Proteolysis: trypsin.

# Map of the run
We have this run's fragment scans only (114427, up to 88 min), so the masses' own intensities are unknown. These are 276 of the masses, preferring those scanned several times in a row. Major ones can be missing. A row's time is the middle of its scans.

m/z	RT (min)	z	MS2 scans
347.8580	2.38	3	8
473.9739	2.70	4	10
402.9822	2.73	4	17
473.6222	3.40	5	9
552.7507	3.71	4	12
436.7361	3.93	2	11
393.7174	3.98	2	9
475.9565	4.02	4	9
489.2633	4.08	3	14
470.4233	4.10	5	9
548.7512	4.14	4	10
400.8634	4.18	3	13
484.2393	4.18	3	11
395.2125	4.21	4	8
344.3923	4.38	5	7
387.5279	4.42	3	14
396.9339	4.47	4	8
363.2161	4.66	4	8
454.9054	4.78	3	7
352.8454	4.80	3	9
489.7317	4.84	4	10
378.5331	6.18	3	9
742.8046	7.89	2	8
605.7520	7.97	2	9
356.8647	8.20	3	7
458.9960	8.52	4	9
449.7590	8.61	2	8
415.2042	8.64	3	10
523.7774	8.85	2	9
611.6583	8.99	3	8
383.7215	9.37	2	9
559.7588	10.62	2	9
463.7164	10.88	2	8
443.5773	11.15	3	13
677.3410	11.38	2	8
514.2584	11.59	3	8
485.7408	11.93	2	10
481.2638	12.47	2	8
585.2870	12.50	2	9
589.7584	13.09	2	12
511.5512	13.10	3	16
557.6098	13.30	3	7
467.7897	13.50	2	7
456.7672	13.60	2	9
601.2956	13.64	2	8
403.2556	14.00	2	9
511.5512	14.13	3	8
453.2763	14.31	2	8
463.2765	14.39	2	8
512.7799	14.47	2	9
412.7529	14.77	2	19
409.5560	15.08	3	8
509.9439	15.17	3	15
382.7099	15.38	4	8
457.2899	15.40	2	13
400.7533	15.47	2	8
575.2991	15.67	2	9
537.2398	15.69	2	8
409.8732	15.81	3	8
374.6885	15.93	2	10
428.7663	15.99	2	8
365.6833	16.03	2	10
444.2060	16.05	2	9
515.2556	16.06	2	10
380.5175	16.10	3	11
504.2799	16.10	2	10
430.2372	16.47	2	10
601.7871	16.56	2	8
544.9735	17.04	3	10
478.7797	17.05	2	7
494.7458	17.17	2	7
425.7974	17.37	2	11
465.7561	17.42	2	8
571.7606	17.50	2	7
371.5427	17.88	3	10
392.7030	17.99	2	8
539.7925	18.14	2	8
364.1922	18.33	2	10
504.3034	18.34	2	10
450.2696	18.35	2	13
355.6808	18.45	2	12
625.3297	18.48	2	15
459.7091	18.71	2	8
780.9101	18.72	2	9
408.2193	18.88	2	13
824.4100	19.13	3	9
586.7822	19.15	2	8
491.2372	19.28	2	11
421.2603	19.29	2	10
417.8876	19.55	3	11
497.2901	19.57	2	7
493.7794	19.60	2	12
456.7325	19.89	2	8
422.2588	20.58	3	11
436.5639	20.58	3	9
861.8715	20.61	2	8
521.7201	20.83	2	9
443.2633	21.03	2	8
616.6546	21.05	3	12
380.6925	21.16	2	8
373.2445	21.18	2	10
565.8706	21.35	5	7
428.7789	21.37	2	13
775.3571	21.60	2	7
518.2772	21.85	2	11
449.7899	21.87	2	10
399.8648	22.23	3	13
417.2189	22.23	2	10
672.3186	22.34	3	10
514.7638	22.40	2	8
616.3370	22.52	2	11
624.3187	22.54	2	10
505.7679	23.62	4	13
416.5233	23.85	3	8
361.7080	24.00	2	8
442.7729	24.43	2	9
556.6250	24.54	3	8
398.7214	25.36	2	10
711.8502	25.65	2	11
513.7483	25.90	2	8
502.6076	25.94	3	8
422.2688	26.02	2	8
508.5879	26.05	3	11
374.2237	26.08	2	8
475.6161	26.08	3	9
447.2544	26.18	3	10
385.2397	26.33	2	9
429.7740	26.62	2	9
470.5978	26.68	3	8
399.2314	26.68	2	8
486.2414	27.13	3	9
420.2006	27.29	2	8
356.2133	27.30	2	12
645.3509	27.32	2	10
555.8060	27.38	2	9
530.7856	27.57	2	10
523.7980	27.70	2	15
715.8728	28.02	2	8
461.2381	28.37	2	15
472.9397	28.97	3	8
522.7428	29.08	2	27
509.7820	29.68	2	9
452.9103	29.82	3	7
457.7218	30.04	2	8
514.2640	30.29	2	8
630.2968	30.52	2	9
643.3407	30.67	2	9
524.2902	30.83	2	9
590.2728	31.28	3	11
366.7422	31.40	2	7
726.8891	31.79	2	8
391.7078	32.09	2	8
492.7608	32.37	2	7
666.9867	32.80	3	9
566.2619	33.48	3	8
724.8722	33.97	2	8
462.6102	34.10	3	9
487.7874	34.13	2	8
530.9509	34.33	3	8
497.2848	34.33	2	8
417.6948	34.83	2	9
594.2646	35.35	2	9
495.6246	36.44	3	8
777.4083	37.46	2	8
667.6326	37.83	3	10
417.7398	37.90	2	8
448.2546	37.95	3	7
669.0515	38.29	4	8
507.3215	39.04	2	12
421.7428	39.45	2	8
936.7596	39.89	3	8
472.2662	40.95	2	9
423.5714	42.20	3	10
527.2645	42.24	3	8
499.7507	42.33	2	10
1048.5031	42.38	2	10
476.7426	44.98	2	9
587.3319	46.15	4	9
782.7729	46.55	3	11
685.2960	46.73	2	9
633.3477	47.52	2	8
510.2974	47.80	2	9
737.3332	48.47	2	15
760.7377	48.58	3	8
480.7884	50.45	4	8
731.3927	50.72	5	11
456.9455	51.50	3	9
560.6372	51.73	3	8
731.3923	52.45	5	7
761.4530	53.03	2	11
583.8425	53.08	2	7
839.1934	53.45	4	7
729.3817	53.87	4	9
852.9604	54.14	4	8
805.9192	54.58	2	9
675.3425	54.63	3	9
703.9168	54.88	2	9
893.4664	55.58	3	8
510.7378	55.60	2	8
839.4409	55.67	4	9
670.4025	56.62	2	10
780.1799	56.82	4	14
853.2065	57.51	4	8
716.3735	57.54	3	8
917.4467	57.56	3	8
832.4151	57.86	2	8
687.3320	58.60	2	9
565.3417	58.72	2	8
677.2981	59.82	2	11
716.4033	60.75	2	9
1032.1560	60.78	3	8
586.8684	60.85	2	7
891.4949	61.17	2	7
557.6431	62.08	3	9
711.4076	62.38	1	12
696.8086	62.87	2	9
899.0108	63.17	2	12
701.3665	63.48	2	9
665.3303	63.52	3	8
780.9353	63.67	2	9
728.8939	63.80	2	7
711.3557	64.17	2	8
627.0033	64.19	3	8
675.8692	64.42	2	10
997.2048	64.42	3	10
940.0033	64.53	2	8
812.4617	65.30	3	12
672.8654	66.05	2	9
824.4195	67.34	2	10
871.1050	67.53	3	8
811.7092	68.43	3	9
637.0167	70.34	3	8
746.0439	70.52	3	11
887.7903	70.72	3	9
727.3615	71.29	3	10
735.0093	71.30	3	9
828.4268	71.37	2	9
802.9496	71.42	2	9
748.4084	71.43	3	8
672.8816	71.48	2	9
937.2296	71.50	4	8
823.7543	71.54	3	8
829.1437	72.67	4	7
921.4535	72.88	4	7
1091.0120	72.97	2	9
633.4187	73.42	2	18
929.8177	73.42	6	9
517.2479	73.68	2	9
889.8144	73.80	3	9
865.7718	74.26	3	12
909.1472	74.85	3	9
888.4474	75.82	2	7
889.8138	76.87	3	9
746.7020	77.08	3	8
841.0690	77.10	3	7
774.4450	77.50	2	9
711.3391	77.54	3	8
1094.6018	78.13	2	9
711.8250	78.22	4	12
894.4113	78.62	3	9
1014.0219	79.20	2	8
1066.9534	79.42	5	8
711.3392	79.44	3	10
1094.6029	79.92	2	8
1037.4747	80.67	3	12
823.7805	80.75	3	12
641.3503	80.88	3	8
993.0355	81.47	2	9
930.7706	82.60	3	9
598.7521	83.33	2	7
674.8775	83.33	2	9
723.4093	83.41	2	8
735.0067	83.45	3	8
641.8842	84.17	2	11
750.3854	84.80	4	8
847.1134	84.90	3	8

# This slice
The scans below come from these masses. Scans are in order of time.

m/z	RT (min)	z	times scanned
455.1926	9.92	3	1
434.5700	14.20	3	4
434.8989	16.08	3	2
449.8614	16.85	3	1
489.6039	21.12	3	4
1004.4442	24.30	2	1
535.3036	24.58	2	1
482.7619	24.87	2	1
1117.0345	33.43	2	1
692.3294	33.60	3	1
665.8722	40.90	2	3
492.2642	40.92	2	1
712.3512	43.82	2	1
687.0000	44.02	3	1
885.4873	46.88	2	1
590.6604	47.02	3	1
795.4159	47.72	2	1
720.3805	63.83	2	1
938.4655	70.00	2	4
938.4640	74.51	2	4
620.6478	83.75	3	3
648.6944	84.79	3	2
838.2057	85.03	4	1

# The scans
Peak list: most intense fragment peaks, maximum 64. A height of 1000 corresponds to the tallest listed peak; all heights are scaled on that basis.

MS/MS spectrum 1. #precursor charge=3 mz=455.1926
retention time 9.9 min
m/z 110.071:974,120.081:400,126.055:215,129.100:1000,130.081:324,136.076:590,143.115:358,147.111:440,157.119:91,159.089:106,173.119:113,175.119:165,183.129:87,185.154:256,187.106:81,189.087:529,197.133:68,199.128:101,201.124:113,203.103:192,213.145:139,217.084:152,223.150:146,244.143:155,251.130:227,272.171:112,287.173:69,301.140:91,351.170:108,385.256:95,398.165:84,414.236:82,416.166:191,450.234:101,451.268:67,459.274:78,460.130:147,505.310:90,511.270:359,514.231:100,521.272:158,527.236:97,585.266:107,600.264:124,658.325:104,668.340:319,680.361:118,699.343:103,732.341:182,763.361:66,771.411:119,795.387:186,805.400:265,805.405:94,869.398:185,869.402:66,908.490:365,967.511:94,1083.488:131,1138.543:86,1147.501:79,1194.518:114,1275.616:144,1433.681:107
Proposed peptide: SEDYHFAYGM(+15.99)K, fairly high, 95%
Peak annotations:
- 110.07: imm. H
- 120.08: imm. F
- 136.08: imm. Y
- 147.11: y1
- 189.09: a2
- 217.08: b2
- 287.17: y3-CH4SO
- 351.17: y3
- 450.23: y4-CH4SO
- 514.23: y4
- 521.27: y5-CH4SO
- 585.27: y5
- 668.34: y6-CH4SO
- 732.34: y6
- 805.40: y7-CH4SO
- 869.40: y7
- 1083.49: y9-CH4SO
- 1147.50: y9

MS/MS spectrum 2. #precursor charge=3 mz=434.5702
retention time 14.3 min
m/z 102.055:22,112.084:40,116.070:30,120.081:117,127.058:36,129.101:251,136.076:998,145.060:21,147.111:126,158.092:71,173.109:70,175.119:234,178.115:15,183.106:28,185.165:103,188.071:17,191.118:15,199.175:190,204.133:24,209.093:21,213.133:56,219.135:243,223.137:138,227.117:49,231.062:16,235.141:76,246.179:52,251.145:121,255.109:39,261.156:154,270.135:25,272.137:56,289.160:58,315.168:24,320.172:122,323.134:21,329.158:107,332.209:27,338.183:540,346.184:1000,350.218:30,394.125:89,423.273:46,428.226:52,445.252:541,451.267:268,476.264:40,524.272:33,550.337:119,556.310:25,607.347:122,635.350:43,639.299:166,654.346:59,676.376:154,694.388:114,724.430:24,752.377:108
Proposed peptide: SIHIVGSYVGNR, high, 99%
Peak annotations:
- 136.08: imm. Y
- 145.06: int(GS)
- 158.09: y1-NH3
- 175.12: y1
- 272.14: y2-NH3
- 289.16: y2
- 320.17: b3-H2O
- 329.16: y3-NH3
- 338.18: b3
- 346.18: y3
- 350.22: int(HIV)
- 423.27: a4
- 428.23: y4-NH3
- 445.25: y4
- 451.27: b4
- 550.34: b5
- 676.38: b7-H2O
- 694.39: b7
- 752.38: y7

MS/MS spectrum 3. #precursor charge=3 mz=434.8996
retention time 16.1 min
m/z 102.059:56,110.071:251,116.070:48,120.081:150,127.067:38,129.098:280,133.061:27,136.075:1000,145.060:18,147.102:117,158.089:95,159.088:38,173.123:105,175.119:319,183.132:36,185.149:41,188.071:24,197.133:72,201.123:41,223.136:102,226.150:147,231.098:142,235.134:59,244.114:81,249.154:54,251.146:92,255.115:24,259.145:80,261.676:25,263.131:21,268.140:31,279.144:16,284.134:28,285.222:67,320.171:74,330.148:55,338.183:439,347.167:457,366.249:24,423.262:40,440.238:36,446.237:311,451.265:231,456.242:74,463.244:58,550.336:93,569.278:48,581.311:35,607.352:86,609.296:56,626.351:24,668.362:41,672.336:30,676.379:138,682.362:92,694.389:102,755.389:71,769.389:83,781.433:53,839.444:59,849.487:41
Compared with scan 2, this peptide measures about 0.99 Da heavier. Shared peaks include scan 2's b3, b4, b5, b7 and y1. Moved by the same mass: that scan's y3 to 347.17, y4 to 446.24.
Proposed peptide: SIHIVGSYVGN(+0.98)R, high, 98%
Peak annotations:
- 110.07: imm. H
- 136.08: imm. Y
- 145.06: int(GS)
- 158.09: y1-NH3
- 175.12: y1
- 201.12: b2
- 320.17: b3-H2O
- 338.18: b3
- 347.17: y3
- 446.24: y4
- 451.27: b4
- 550.34: b5
- 607.35: b6
- 609.30: y5
- 676.38: b7-H2O
- 694.39: b7
- 839.44: b8-H2O

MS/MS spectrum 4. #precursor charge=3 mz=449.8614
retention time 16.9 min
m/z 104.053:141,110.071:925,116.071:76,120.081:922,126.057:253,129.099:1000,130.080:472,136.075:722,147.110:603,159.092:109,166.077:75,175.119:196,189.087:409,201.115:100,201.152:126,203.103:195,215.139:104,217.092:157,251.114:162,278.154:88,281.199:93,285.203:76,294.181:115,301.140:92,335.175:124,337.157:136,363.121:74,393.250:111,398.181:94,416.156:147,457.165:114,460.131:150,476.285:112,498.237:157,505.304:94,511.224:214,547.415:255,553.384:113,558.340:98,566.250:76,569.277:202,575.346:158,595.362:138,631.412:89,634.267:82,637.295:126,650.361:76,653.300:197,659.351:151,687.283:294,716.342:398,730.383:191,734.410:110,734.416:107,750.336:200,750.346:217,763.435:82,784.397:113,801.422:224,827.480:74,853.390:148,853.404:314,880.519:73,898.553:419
Relative to scan 1, the neutral mass is about 15.99 Da lighter. Shared peaks include that scan's y1. Shifted by that mass: that scan's y3 to 335.18, y4 to 498.24, y5 to 569.28, y6 to 716.34, y7 to 853.40.
Proposed peptide: SEDYHFAYGMK, high, 99%
Peak annotations:
- 104.05: imm. M
- 110.07: imm. H
- 120.08: imm. F
- 136.08: imm. Y
- 147.11: y1
- 189.09: a2
- 278.15: y2
- 335.18: y3
- 416.16: int(DYH)
- 498.24: y4
- 566.25: y9(2+)
- 569.28: y5
- 716.34: y6
- 853.40: y7

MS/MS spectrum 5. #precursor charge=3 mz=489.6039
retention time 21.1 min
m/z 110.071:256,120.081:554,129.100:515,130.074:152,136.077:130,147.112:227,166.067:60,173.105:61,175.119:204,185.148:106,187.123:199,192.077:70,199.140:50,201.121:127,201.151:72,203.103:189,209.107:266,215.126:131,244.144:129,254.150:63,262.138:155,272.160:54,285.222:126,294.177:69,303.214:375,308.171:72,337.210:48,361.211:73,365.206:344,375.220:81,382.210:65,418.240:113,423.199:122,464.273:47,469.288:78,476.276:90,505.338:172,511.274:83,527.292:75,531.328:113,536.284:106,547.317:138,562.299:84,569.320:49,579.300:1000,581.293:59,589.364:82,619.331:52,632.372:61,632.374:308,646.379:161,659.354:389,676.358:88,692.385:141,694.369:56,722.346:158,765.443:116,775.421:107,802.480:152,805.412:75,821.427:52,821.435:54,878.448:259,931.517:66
Proposed peptide: RAHVDLEGLTLDK, high, 99%
Peak annotations:
- 110.07: imm. H
- 147.11: y1
- 254.15: int(GLT-H2O)
- 262.14: y2
- 272.16: int(GLT)
- 308.17: int(AHV)
- 337.21: a3
- 365.21: b3
- 375.22: y3
- 423.20: int(AHVD)
- 464.27: b4
- 476.28: y4
- 579.30: b5
- 646.38: y6
- 692.39: b6
- 775.42: y7
- 821.43: b7
- 878.45: b8

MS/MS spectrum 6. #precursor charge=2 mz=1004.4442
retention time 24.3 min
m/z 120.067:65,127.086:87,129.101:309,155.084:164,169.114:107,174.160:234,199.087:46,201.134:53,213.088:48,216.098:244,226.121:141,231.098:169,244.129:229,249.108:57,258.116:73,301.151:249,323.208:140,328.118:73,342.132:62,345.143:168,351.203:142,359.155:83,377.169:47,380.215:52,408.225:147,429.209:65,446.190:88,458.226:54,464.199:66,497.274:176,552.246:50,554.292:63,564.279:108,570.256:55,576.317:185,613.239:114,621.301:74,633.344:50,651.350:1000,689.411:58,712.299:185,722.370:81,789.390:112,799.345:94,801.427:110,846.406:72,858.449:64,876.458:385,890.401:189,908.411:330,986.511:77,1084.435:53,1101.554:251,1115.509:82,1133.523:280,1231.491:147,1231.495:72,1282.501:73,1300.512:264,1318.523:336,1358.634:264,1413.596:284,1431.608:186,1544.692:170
Proposed peptide: NTMEHVSSSEESIISQET, high, 99%
Peak annotations:
- 120.07: y1
- 216.10: b2
- 231.10: y2-H2O
- 249.11: y2
- 345.14: int(SQE)
- 359.16: y3-H2O
- 377.17: y3
- 446.19: y4-H2O
- 458.23: int(ISQE)
- 464.20: y4
- 613.24: b5
- 799.35: b7
- 1084.44: b10-H2O
- 1231.49: b11
- 1300.51: b12-H2O
- 1318.52: b12
- 1413.60: b13-H2O
- 1431.61: b13
- 1544.69: b14

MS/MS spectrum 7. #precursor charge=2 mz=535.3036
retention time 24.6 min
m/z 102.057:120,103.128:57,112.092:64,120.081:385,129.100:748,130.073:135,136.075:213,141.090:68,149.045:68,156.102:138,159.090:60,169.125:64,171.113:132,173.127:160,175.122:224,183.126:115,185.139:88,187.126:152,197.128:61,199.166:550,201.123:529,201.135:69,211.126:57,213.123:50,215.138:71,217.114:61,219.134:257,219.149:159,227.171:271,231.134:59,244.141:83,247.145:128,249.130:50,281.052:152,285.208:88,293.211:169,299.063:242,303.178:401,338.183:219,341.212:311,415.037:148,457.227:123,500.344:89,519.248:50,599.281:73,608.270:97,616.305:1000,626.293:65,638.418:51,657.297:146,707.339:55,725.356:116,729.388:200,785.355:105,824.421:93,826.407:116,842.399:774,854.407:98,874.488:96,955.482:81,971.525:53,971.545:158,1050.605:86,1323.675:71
Proposed peptide: ILNLPTDQR, low, 50%; LLNLPTDQR, low, 50%
These differ only by I and L, which have the same mass.
Peak annotations for the first candidate:
- 175.12: y1
- 227.17: b2
- 303.18: y2
- 341.21: b3
- 519.25: y4
- 599.28: y5-NH3
- 616.31: y5
- 729.39: y6
- 826.41: y7-NH3

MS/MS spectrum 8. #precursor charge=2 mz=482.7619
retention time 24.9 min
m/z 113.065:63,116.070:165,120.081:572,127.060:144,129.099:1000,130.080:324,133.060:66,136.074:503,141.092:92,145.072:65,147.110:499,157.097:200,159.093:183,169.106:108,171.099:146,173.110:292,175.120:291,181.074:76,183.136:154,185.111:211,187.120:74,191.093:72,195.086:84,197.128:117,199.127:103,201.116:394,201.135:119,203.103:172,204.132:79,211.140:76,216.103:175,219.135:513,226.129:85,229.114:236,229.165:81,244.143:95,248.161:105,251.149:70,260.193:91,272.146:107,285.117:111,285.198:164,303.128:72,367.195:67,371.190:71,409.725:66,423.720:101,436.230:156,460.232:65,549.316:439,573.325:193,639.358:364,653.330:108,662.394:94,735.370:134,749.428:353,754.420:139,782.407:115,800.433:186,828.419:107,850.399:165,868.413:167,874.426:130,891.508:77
Proposed peptide: TNSILFGGR, high, 99%
Peak annotations:
- 120.08: imm. F
- 175.12: y1
- 285.12: b3-H2O
- 303.13: b3
- 423.72: y8-NH3(2+)
- 436.23: y4
- 549.32: y5
- 662.39: y6
- 749.43: y7

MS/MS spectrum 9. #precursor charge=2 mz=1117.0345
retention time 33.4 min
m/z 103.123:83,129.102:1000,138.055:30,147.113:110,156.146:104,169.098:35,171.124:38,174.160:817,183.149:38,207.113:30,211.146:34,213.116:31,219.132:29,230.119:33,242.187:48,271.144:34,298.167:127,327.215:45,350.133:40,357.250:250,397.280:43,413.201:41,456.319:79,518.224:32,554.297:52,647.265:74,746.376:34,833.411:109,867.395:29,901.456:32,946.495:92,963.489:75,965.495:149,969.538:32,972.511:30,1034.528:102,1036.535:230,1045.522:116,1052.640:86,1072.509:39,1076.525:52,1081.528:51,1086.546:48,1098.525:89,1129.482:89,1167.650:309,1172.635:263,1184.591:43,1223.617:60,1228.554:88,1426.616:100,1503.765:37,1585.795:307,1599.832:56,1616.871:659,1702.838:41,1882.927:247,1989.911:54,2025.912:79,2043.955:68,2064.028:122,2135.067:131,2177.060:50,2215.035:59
Proposed peptide: SFDPAEPTYHDETVADVPLK at M+2, medium, 80%
Peak annotations:
- 129.10: y1-H2O
- 147.11: y1
- 207.11: a2
- 242.19: y2-H2O
- 350.13: b3
- 357.25: y3
- 456.32: y4
- 518.22: b5
- 647.27: b6
- 1072.51: y19(2+)
- 1223.62: y11

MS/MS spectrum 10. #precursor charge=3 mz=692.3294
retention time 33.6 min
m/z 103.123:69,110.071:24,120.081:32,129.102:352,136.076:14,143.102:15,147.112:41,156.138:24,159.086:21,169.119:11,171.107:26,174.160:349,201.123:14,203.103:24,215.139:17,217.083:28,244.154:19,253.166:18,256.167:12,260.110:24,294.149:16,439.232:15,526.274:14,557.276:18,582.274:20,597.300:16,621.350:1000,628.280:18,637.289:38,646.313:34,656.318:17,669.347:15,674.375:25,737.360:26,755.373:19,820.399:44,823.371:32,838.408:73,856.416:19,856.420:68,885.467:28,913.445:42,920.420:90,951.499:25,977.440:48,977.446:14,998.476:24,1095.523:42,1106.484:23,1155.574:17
Proposed peptide: no peptide assigned

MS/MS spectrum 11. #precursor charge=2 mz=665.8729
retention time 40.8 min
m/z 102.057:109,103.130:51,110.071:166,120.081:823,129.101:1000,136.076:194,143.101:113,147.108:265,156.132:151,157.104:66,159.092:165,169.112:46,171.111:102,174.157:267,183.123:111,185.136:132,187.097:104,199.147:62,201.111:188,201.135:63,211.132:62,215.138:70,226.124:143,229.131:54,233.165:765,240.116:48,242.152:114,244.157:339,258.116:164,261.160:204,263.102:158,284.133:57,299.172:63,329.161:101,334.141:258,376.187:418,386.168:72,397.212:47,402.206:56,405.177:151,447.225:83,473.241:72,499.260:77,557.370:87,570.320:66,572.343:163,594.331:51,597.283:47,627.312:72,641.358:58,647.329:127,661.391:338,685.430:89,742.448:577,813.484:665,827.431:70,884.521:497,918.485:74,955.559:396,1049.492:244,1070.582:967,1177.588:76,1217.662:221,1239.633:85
Proposed peptide: IFDAAAGIQLSPK, high, 99%
Peak annotations:
- 120.08: imm. F
- 129.10: y1-H2O
- 171.11: int(GI)
- 233.17: a2
- 242.15: int(IQ)
- 261.16: b2
- 263.10: int(FD)
- 299.17: int(GIQ)
- 334.14: int(FDA)
- 376.19: b3
- 405.18: int(FDAA)
- 447.23: b4
- 572.34: y5
- 685.43: y6
- 742.45: y7
- 813.48: y8
- 884.52: y9
- 955.56: y10
- 1070.58: y11
- 1217.66: y12

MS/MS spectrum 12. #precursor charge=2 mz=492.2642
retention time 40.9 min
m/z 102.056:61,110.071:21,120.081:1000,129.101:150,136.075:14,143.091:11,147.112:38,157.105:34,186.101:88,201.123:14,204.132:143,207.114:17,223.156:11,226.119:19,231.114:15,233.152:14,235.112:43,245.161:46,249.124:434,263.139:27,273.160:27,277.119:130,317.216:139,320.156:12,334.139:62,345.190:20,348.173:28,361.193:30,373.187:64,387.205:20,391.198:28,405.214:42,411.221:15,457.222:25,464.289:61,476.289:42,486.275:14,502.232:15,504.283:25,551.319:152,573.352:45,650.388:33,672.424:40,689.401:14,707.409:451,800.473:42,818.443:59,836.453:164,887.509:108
Proposed peptide: FEGVSFLGK, high, 99%
Peak annotations:
- 102.06: imm. E
- 120.08: imm. F
- 129.10: y1-H2O
- 147.11: y1
- 204.13: y2
- 249.12: a2
- 277.12: b2
- 317.22: y3
- 334.14: b3
- 391.20: int(GVSF)
- 405.21: int(SFLG)
- 464.29: y4
- 502.23: b5-H2O
- 551.32: y5
- 650.39: y6
- 689.40: y7-H2O
- 707.41: y7
- 818.44: y8-H2O
- 836.45: y8

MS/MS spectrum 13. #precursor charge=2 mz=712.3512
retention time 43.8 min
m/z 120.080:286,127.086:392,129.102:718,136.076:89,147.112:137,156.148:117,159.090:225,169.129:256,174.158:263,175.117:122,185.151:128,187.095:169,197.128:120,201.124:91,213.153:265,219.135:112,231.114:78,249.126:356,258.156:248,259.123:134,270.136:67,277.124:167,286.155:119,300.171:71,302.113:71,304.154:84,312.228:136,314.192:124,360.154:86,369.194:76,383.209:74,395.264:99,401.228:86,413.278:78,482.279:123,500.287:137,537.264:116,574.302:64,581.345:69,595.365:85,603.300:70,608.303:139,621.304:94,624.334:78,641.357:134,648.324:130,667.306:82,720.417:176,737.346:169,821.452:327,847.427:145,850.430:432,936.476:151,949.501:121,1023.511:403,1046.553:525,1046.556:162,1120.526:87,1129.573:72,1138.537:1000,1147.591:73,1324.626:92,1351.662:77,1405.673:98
Proposed peptide: VWDSDTGFLVER, fairly high, 90%
Peak annotations:
- 120.08: imm. F
- 159.09: imm. W
- 175.12: y1
- 258.16: a2
- 286.16: b2
- 821.45: y7
- 936.48: y8
- 1023.51: y9
- 1120.53: b10
- 1138.54: y10
- 1324.63: y11

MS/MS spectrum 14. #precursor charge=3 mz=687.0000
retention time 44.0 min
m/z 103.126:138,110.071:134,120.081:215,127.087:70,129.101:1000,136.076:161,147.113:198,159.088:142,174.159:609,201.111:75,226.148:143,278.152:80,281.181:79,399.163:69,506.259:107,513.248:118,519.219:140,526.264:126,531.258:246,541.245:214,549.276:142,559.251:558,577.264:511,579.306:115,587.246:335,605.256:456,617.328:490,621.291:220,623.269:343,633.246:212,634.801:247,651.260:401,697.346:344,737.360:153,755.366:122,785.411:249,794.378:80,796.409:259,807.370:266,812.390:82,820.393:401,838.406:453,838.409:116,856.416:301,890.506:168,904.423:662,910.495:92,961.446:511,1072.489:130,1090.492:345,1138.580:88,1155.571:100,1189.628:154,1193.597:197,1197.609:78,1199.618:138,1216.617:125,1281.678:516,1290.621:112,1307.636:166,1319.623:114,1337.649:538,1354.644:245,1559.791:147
Proposed peptide: unassigned

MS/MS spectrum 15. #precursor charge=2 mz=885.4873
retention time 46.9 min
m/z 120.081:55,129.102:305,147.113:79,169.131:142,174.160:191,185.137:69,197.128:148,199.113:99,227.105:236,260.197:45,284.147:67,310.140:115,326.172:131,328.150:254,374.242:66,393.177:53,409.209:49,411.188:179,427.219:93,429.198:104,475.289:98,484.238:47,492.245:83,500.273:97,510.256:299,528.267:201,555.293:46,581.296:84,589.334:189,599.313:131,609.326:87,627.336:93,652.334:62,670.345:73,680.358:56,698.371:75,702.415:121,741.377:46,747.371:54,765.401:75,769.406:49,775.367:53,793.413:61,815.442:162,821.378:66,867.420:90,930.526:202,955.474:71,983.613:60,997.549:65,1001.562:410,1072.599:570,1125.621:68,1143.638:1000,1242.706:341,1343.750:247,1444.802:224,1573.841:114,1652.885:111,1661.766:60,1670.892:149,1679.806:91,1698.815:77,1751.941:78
Proposed peptide: VPETTVAAADLLNTNIK, high, 99%
Peak annotations:
- 129.10: y1-H2O
- 147.11: y1
- 169.13: a2
- 197.13: b2
- 227.11: int(PE)
- 260.20: y2
- 310.14: int(PET-H2O)
- 326.17: b3
- 328.15: int(PET)
- 374.24: y3
- 409.21: b4-H2O
- 427.22: b4
- 429.20: int(PETT)
- 475.29: y4
- 500.27: a5
- 510.26: b5-H2O
- 528.27: b5
- 589.33: y5
- 609.33: b6-H2O
- 627.34: b6
- 680.36: b7-H2O
- 698.37: b7
- 702.42: y6
- 769.41: b8
- 930.53: y8
- 955.47: b10
- 1001.56: y9
- 1072.60: y10
- 1125.62: y11-H2O
- 1143.64: y11
- 1242.71: y12
- 1343.75: y13
- 1444.80: y14
- 1573.84: y15
- 1652.89: y16-H2O
- 1670.89: y16

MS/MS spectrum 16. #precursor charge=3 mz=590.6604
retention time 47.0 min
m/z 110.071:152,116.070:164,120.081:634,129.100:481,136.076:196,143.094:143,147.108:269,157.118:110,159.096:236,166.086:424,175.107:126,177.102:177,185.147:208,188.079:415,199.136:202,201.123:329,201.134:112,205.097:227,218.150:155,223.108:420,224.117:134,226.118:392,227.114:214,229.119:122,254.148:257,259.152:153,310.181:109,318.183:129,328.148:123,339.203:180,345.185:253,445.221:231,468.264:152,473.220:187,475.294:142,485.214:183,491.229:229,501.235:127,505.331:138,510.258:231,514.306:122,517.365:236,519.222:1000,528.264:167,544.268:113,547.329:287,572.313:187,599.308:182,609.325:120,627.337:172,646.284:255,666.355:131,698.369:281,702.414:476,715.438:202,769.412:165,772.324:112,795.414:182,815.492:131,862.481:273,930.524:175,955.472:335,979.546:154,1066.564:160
Same neutral mass as scan 15, at another charge and at about the same time. The peaks in common include that scan's b5, b6, b7, b8, b10, y4, y6 and y8.
Proposed peptide: VPETTVAAADLLNTNIK, high, 98%
Peak annotations:
- 475.29: y4
- 510.26: b5-H2O
- 528.26: b5
- 572.31: y11(2+)
- 609.33: b6-H2O
- 627.34: b6
- 698.37: b7
- 702.41: y6
- 769.41: b8
- 815.49: y7
- 930.52: y8
- 955.47: b10

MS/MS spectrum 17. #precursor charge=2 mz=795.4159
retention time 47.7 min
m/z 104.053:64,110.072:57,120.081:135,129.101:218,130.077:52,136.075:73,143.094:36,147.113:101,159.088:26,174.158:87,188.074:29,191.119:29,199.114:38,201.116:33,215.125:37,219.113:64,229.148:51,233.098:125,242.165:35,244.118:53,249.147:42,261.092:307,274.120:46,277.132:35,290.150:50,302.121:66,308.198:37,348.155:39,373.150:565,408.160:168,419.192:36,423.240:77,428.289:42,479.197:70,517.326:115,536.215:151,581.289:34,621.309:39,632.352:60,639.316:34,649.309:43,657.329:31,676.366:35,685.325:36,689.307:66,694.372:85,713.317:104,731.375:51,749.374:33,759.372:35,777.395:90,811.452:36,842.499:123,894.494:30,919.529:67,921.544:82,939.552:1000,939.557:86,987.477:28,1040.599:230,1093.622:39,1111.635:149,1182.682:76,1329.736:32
Proposed peptide: MEFAATPPIDGTLVK, high, 99%
Peak annotations:
- 104.05: imm. M
- 120.08: imm. F
- 129.10: y1-H2O
- 147.11: y1
- 191.12: int(FA-CO)
- 219.11: int(FA)
- 233.10: a2
- 261.09: b2
- 290.15: int(FAA)
- 308.20: int(PPI)
- 348.16: int(EFA)
- 408.16: b3
- 419.19: int(EFAA)
- 479.20: b4
- 842.50: y8
- 921.54: y9-H2O
- 939.55: y9
- 1040.60: y10
- 1093.62: y11-H2O
- 1111.64: y11
- 1182.68: y12
- 1329.74: y13

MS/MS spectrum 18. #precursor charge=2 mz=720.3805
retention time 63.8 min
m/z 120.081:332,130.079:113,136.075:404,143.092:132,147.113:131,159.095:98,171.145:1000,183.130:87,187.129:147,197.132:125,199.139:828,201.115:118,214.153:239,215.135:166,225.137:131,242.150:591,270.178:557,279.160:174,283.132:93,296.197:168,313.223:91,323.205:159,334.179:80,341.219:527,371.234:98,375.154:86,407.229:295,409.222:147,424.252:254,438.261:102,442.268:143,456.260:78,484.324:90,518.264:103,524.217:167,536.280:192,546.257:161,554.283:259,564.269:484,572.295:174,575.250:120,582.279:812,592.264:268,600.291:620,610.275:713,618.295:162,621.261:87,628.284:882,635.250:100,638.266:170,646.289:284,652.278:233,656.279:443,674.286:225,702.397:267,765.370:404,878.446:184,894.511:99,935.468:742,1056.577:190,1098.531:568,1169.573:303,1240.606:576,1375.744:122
Proposed peptide: VVAAYGLLQDMMK at M+1, high, 99%
Peak annotations:
- 136.08: imm. Y
- 147.11: y1
- 242.15: int(VAA)
- 270.18: b3
- 313.22: a4
- 323.21: b4-H2O
- 341.22: b4
- 524.22: y4
- 635.25: y5-NH3
- 652.28: y5
- 765.37: y6
- 878.45: y7
- 935.47: y8
- 1098.53: y9
- 1169.57: y10
- 1240.61: y11

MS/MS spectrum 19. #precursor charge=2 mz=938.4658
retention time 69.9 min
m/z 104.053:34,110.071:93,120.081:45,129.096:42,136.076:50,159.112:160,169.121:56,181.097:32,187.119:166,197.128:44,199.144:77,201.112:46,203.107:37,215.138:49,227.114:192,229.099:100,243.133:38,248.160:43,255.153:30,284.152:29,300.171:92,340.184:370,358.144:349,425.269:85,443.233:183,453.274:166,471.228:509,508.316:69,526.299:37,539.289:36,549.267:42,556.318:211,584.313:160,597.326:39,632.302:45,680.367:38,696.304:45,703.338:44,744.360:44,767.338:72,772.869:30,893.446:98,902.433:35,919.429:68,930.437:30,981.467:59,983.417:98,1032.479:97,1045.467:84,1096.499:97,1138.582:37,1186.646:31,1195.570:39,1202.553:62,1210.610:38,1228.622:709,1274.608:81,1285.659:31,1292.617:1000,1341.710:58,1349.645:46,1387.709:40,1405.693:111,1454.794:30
Proposed peptide: MPELIPVLSEAM(+15.99)WDTK, medium, 70%; MPELIPVLSESMWDTK, very low, 5%
Peak annotations for the first candidate:
- 104.05: imm. M
- 197.13: int(PV)
- 215.14: int(EL-CO)
- 229.10: b2
- 243.13: int(EL)
- 248.16: y2
- 358.14: b3
- 443.23: a4
- 453.27: int(PELI)
- 471.23: b4
- 549.27: y4
- 556.32: a5
- 584.31: b5
- 597.33: int(PVLSEA)
- 632.30: y5-CH4SO
- 696.30: y5
- 703.34: y6-CH4SO
- 767.34: y6
- 983.42: y8
- 1096.50: y9
- 1195.57: y10
- 1228.62: y11-CH4SO
- 1274.61: y11-H2O
- 1292.62: y11
- 1341.71: y12-CH4SO
- 1387.71: y12-H2O
- 1405.69: y12
- 1454.79: y13-CH4SO

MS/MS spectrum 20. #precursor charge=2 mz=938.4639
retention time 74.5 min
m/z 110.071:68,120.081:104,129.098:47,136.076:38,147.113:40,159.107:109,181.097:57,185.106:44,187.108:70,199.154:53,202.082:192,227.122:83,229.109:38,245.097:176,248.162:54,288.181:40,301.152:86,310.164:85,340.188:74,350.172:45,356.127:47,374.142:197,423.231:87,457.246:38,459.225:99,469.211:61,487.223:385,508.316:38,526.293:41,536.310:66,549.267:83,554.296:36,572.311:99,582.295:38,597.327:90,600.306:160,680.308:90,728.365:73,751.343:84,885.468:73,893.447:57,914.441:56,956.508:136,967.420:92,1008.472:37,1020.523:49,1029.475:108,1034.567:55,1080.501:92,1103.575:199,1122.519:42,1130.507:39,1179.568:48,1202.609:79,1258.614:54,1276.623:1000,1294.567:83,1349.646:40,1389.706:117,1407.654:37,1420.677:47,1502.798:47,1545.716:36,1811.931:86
Proposed peptide: M(+15.99)PELIPVLSEAMWDTK, high, 99%
Peak annotations:
- 147.11: y1
- 181.10: b2-CH4SO
- 245.10: b2
- 248.16: y2
- 340.19: int(PEL)
- 356.13: b3-H2O
- 374.14: b3
- 459.23: a4
- 469.21: b4-H2O
- 487.22: b4
- 536.31: b5-CH4SO
- 549.27: y4
- 572.31: a5
- 582.30: b5-H2O
- 597.33: int(PVLSEA)
- 600.31: b5
- 680.31: y5
- 751.34: y6
- 967.42: y8
- 1080.50: y9
- 1179.57: y10
- 1258.61: y11-H2O
- 1276.62: y11
- 1389.71: y12
- 1502.80: y13

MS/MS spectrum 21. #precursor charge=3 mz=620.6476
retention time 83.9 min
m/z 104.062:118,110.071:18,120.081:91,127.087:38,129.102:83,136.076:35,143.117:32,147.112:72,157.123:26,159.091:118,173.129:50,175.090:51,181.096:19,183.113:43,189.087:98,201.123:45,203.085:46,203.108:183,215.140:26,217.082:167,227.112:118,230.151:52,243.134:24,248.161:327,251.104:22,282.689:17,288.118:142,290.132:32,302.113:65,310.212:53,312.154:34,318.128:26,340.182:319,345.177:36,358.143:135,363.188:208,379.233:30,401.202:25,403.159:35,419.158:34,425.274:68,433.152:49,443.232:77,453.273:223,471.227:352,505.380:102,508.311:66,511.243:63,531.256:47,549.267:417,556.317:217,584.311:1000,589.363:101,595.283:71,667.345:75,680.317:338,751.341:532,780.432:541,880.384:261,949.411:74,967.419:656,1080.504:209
Compared with scan 20, this peptide measures about 15.99 Da lighter. Recurring here: scan 20's y1, y2, y4, y6, y8 and y9. Shifted by that mass: scan 20's b3 to 358.14, b4 to 471.23, b5 to 584.31.
Proposed peptide: MPELIPVLSEAMWDTK, high, 99%
Peak annotations:
- 129.10: y1-H2O
- 147.11: y1
- 159.09: imm. W
- 173.13: int(LS-CO)
- 175.09: int(AM-CO)
- 183.11: int(LS-H2O)
- 189.09: int(SE-CO)
- 201.12: int(LS)
- 203.09: int(AM)
- 215.14: int(EL-CO)
- 217.08: int(SE)
- 230.15: y2-H2O
- 243.13: int(EL)
- 248.16: y2
- 288.12: int(SEA)
- 290.13: int(MW-CO)
- 302.11: int(WD)
- 310.21: int(IPV)
- 318.13: int(MW)
- 345.18: y3-H2O
- 358.14: b3
- 363.19: y3
- 401.20: int(LSEA)
- 403.16: int(WDT)
- 419.16: int(SEAM)
- 433.15: int(MWD)
- 443.23: a4
- 453.27: int(PELI)
- 471.23: b4
- 531.26: y4-H2O
- 549.27: y4
- 556.32: a5
- 584.31: b5
- 751.34: y6
- 780.43: b7
- 880.38: y7
- 949.41: y8-H2O
- 967.42: y8
- 1080.50: y9

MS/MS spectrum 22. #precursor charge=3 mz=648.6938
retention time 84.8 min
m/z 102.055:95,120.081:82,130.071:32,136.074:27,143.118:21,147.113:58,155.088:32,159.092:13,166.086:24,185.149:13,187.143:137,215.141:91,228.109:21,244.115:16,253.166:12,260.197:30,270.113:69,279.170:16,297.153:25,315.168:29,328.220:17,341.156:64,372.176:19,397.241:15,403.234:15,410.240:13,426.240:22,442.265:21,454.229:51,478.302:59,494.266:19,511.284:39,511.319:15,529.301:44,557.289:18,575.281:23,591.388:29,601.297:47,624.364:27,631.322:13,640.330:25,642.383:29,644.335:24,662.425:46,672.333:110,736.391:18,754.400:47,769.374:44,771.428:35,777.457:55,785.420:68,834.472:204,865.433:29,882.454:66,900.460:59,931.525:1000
Proposed peptide: TLLNSIEELPGDALFAIK, high, 99%
Peak annotations:
- 102.06: imm. E
- 120.08: imm. F
- 147.11: y1
- 187.14: a2
- 215.14: b2
- 260.20: y2
- 297.15: int(LNS-H2O)
- 315.17: int(LNS)
- 328.22: b3
- 372.18: int(IEE)
- 403.23: int(ALFA)
- 442.27: b4
- 454.23: int(PGDAL)
- 478.30: y4
- 511.28: b5-H2O
- 529.30: b5
- 591.39: y5
- 601.30: int(PGDALF)
- 624.36: b6-H2O
- 642.38: b6
- 662.43: y6
- 754.40: b7-NH3
- 771.43: b7
- 777.46: y7
- 834.47: y8
- 882.45: b8-H2O
- 900.46: b8
- 931.53: y9

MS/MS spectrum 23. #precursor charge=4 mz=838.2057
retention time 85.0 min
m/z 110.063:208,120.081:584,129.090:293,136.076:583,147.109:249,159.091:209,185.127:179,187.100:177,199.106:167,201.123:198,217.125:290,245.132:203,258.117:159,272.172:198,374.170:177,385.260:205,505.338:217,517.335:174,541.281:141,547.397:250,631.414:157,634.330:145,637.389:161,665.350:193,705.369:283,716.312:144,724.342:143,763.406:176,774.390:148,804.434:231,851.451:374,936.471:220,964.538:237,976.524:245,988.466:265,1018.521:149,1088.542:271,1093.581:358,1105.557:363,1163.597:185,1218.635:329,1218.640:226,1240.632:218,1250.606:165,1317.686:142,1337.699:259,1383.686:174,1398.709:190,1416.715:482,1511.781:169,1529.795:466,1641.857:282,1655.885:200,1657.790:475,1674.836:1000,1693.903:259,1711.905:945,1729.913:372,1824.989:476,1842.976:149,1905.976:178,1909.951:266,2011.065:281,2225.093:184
Proposed peptide: EQTSIHLVELHELLSLPAPFELSVFELEK at M+2, fairly high, 90%
Peak annotations:
- 120.08: imm. F
- 374.17: int(PFE)
- 665.35: y5
- 851.45: y7
- 964.54: y8
- 1093.58: y9
- 1240.63: y10
- 1337.70: y11
- 1398.71: b12-H2O
- 1416.72: b12
- 1511.78: b13-H2O
- 1529.80: b13
- 1711.91: b15-H2O
- 1729.91: b15
- 1824.99: b16-H2O
- 1842.98: b16
- 2011.07: b18

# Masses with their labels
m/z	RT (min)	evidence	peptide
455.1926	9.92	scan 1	SEDYHFAYGM(+15.99)K
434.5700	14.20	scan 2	SIHIVGSYVGNR
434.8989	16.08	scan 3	SIHIVGSYVGN(+0.98)R
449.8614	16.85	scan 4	SEDYHFAYGMK
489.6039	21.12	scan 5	RAHVDLEGLTLDK
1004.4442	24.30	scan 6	NTMEHVSSSEESIISQET
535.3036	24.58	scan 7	ILNLPTDQR (I or L uncertain)
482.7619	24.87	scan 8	TNSILFGGR
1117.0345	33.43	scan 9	SFDPAEPTYHDETVADVPLK at M+2 (uncertain)
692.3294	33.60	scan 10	unknown
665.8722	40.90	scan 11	IFDAAAGIQLSPK
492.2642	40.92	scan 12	FEGVSFLGK
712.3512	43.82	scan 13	VWDSDTGFLVER
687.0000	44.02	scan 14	unknown
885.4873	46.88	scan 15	VPETTVAAADLLNTNIK
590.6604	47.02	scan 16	VPETTVAAADLLNTNIK
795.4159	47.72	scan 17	MEFAATPPIDGTLVK
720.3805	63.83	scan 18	VVAAYGLLQDMMK at M+1
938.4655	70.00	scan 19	MPELIPVLSEAM(+15.99)WDTK (uncertain)
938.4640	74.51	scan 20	M(+15.99)PELIPVLSEAMWDTK
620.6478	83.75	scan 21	MPELIPVLSEAMWDTK
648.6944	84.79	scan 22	TLLNSIEELPGDALFAIK
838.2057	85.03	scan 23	EQTSIHLVELHELLSLPAPFELSVFELEK at M+2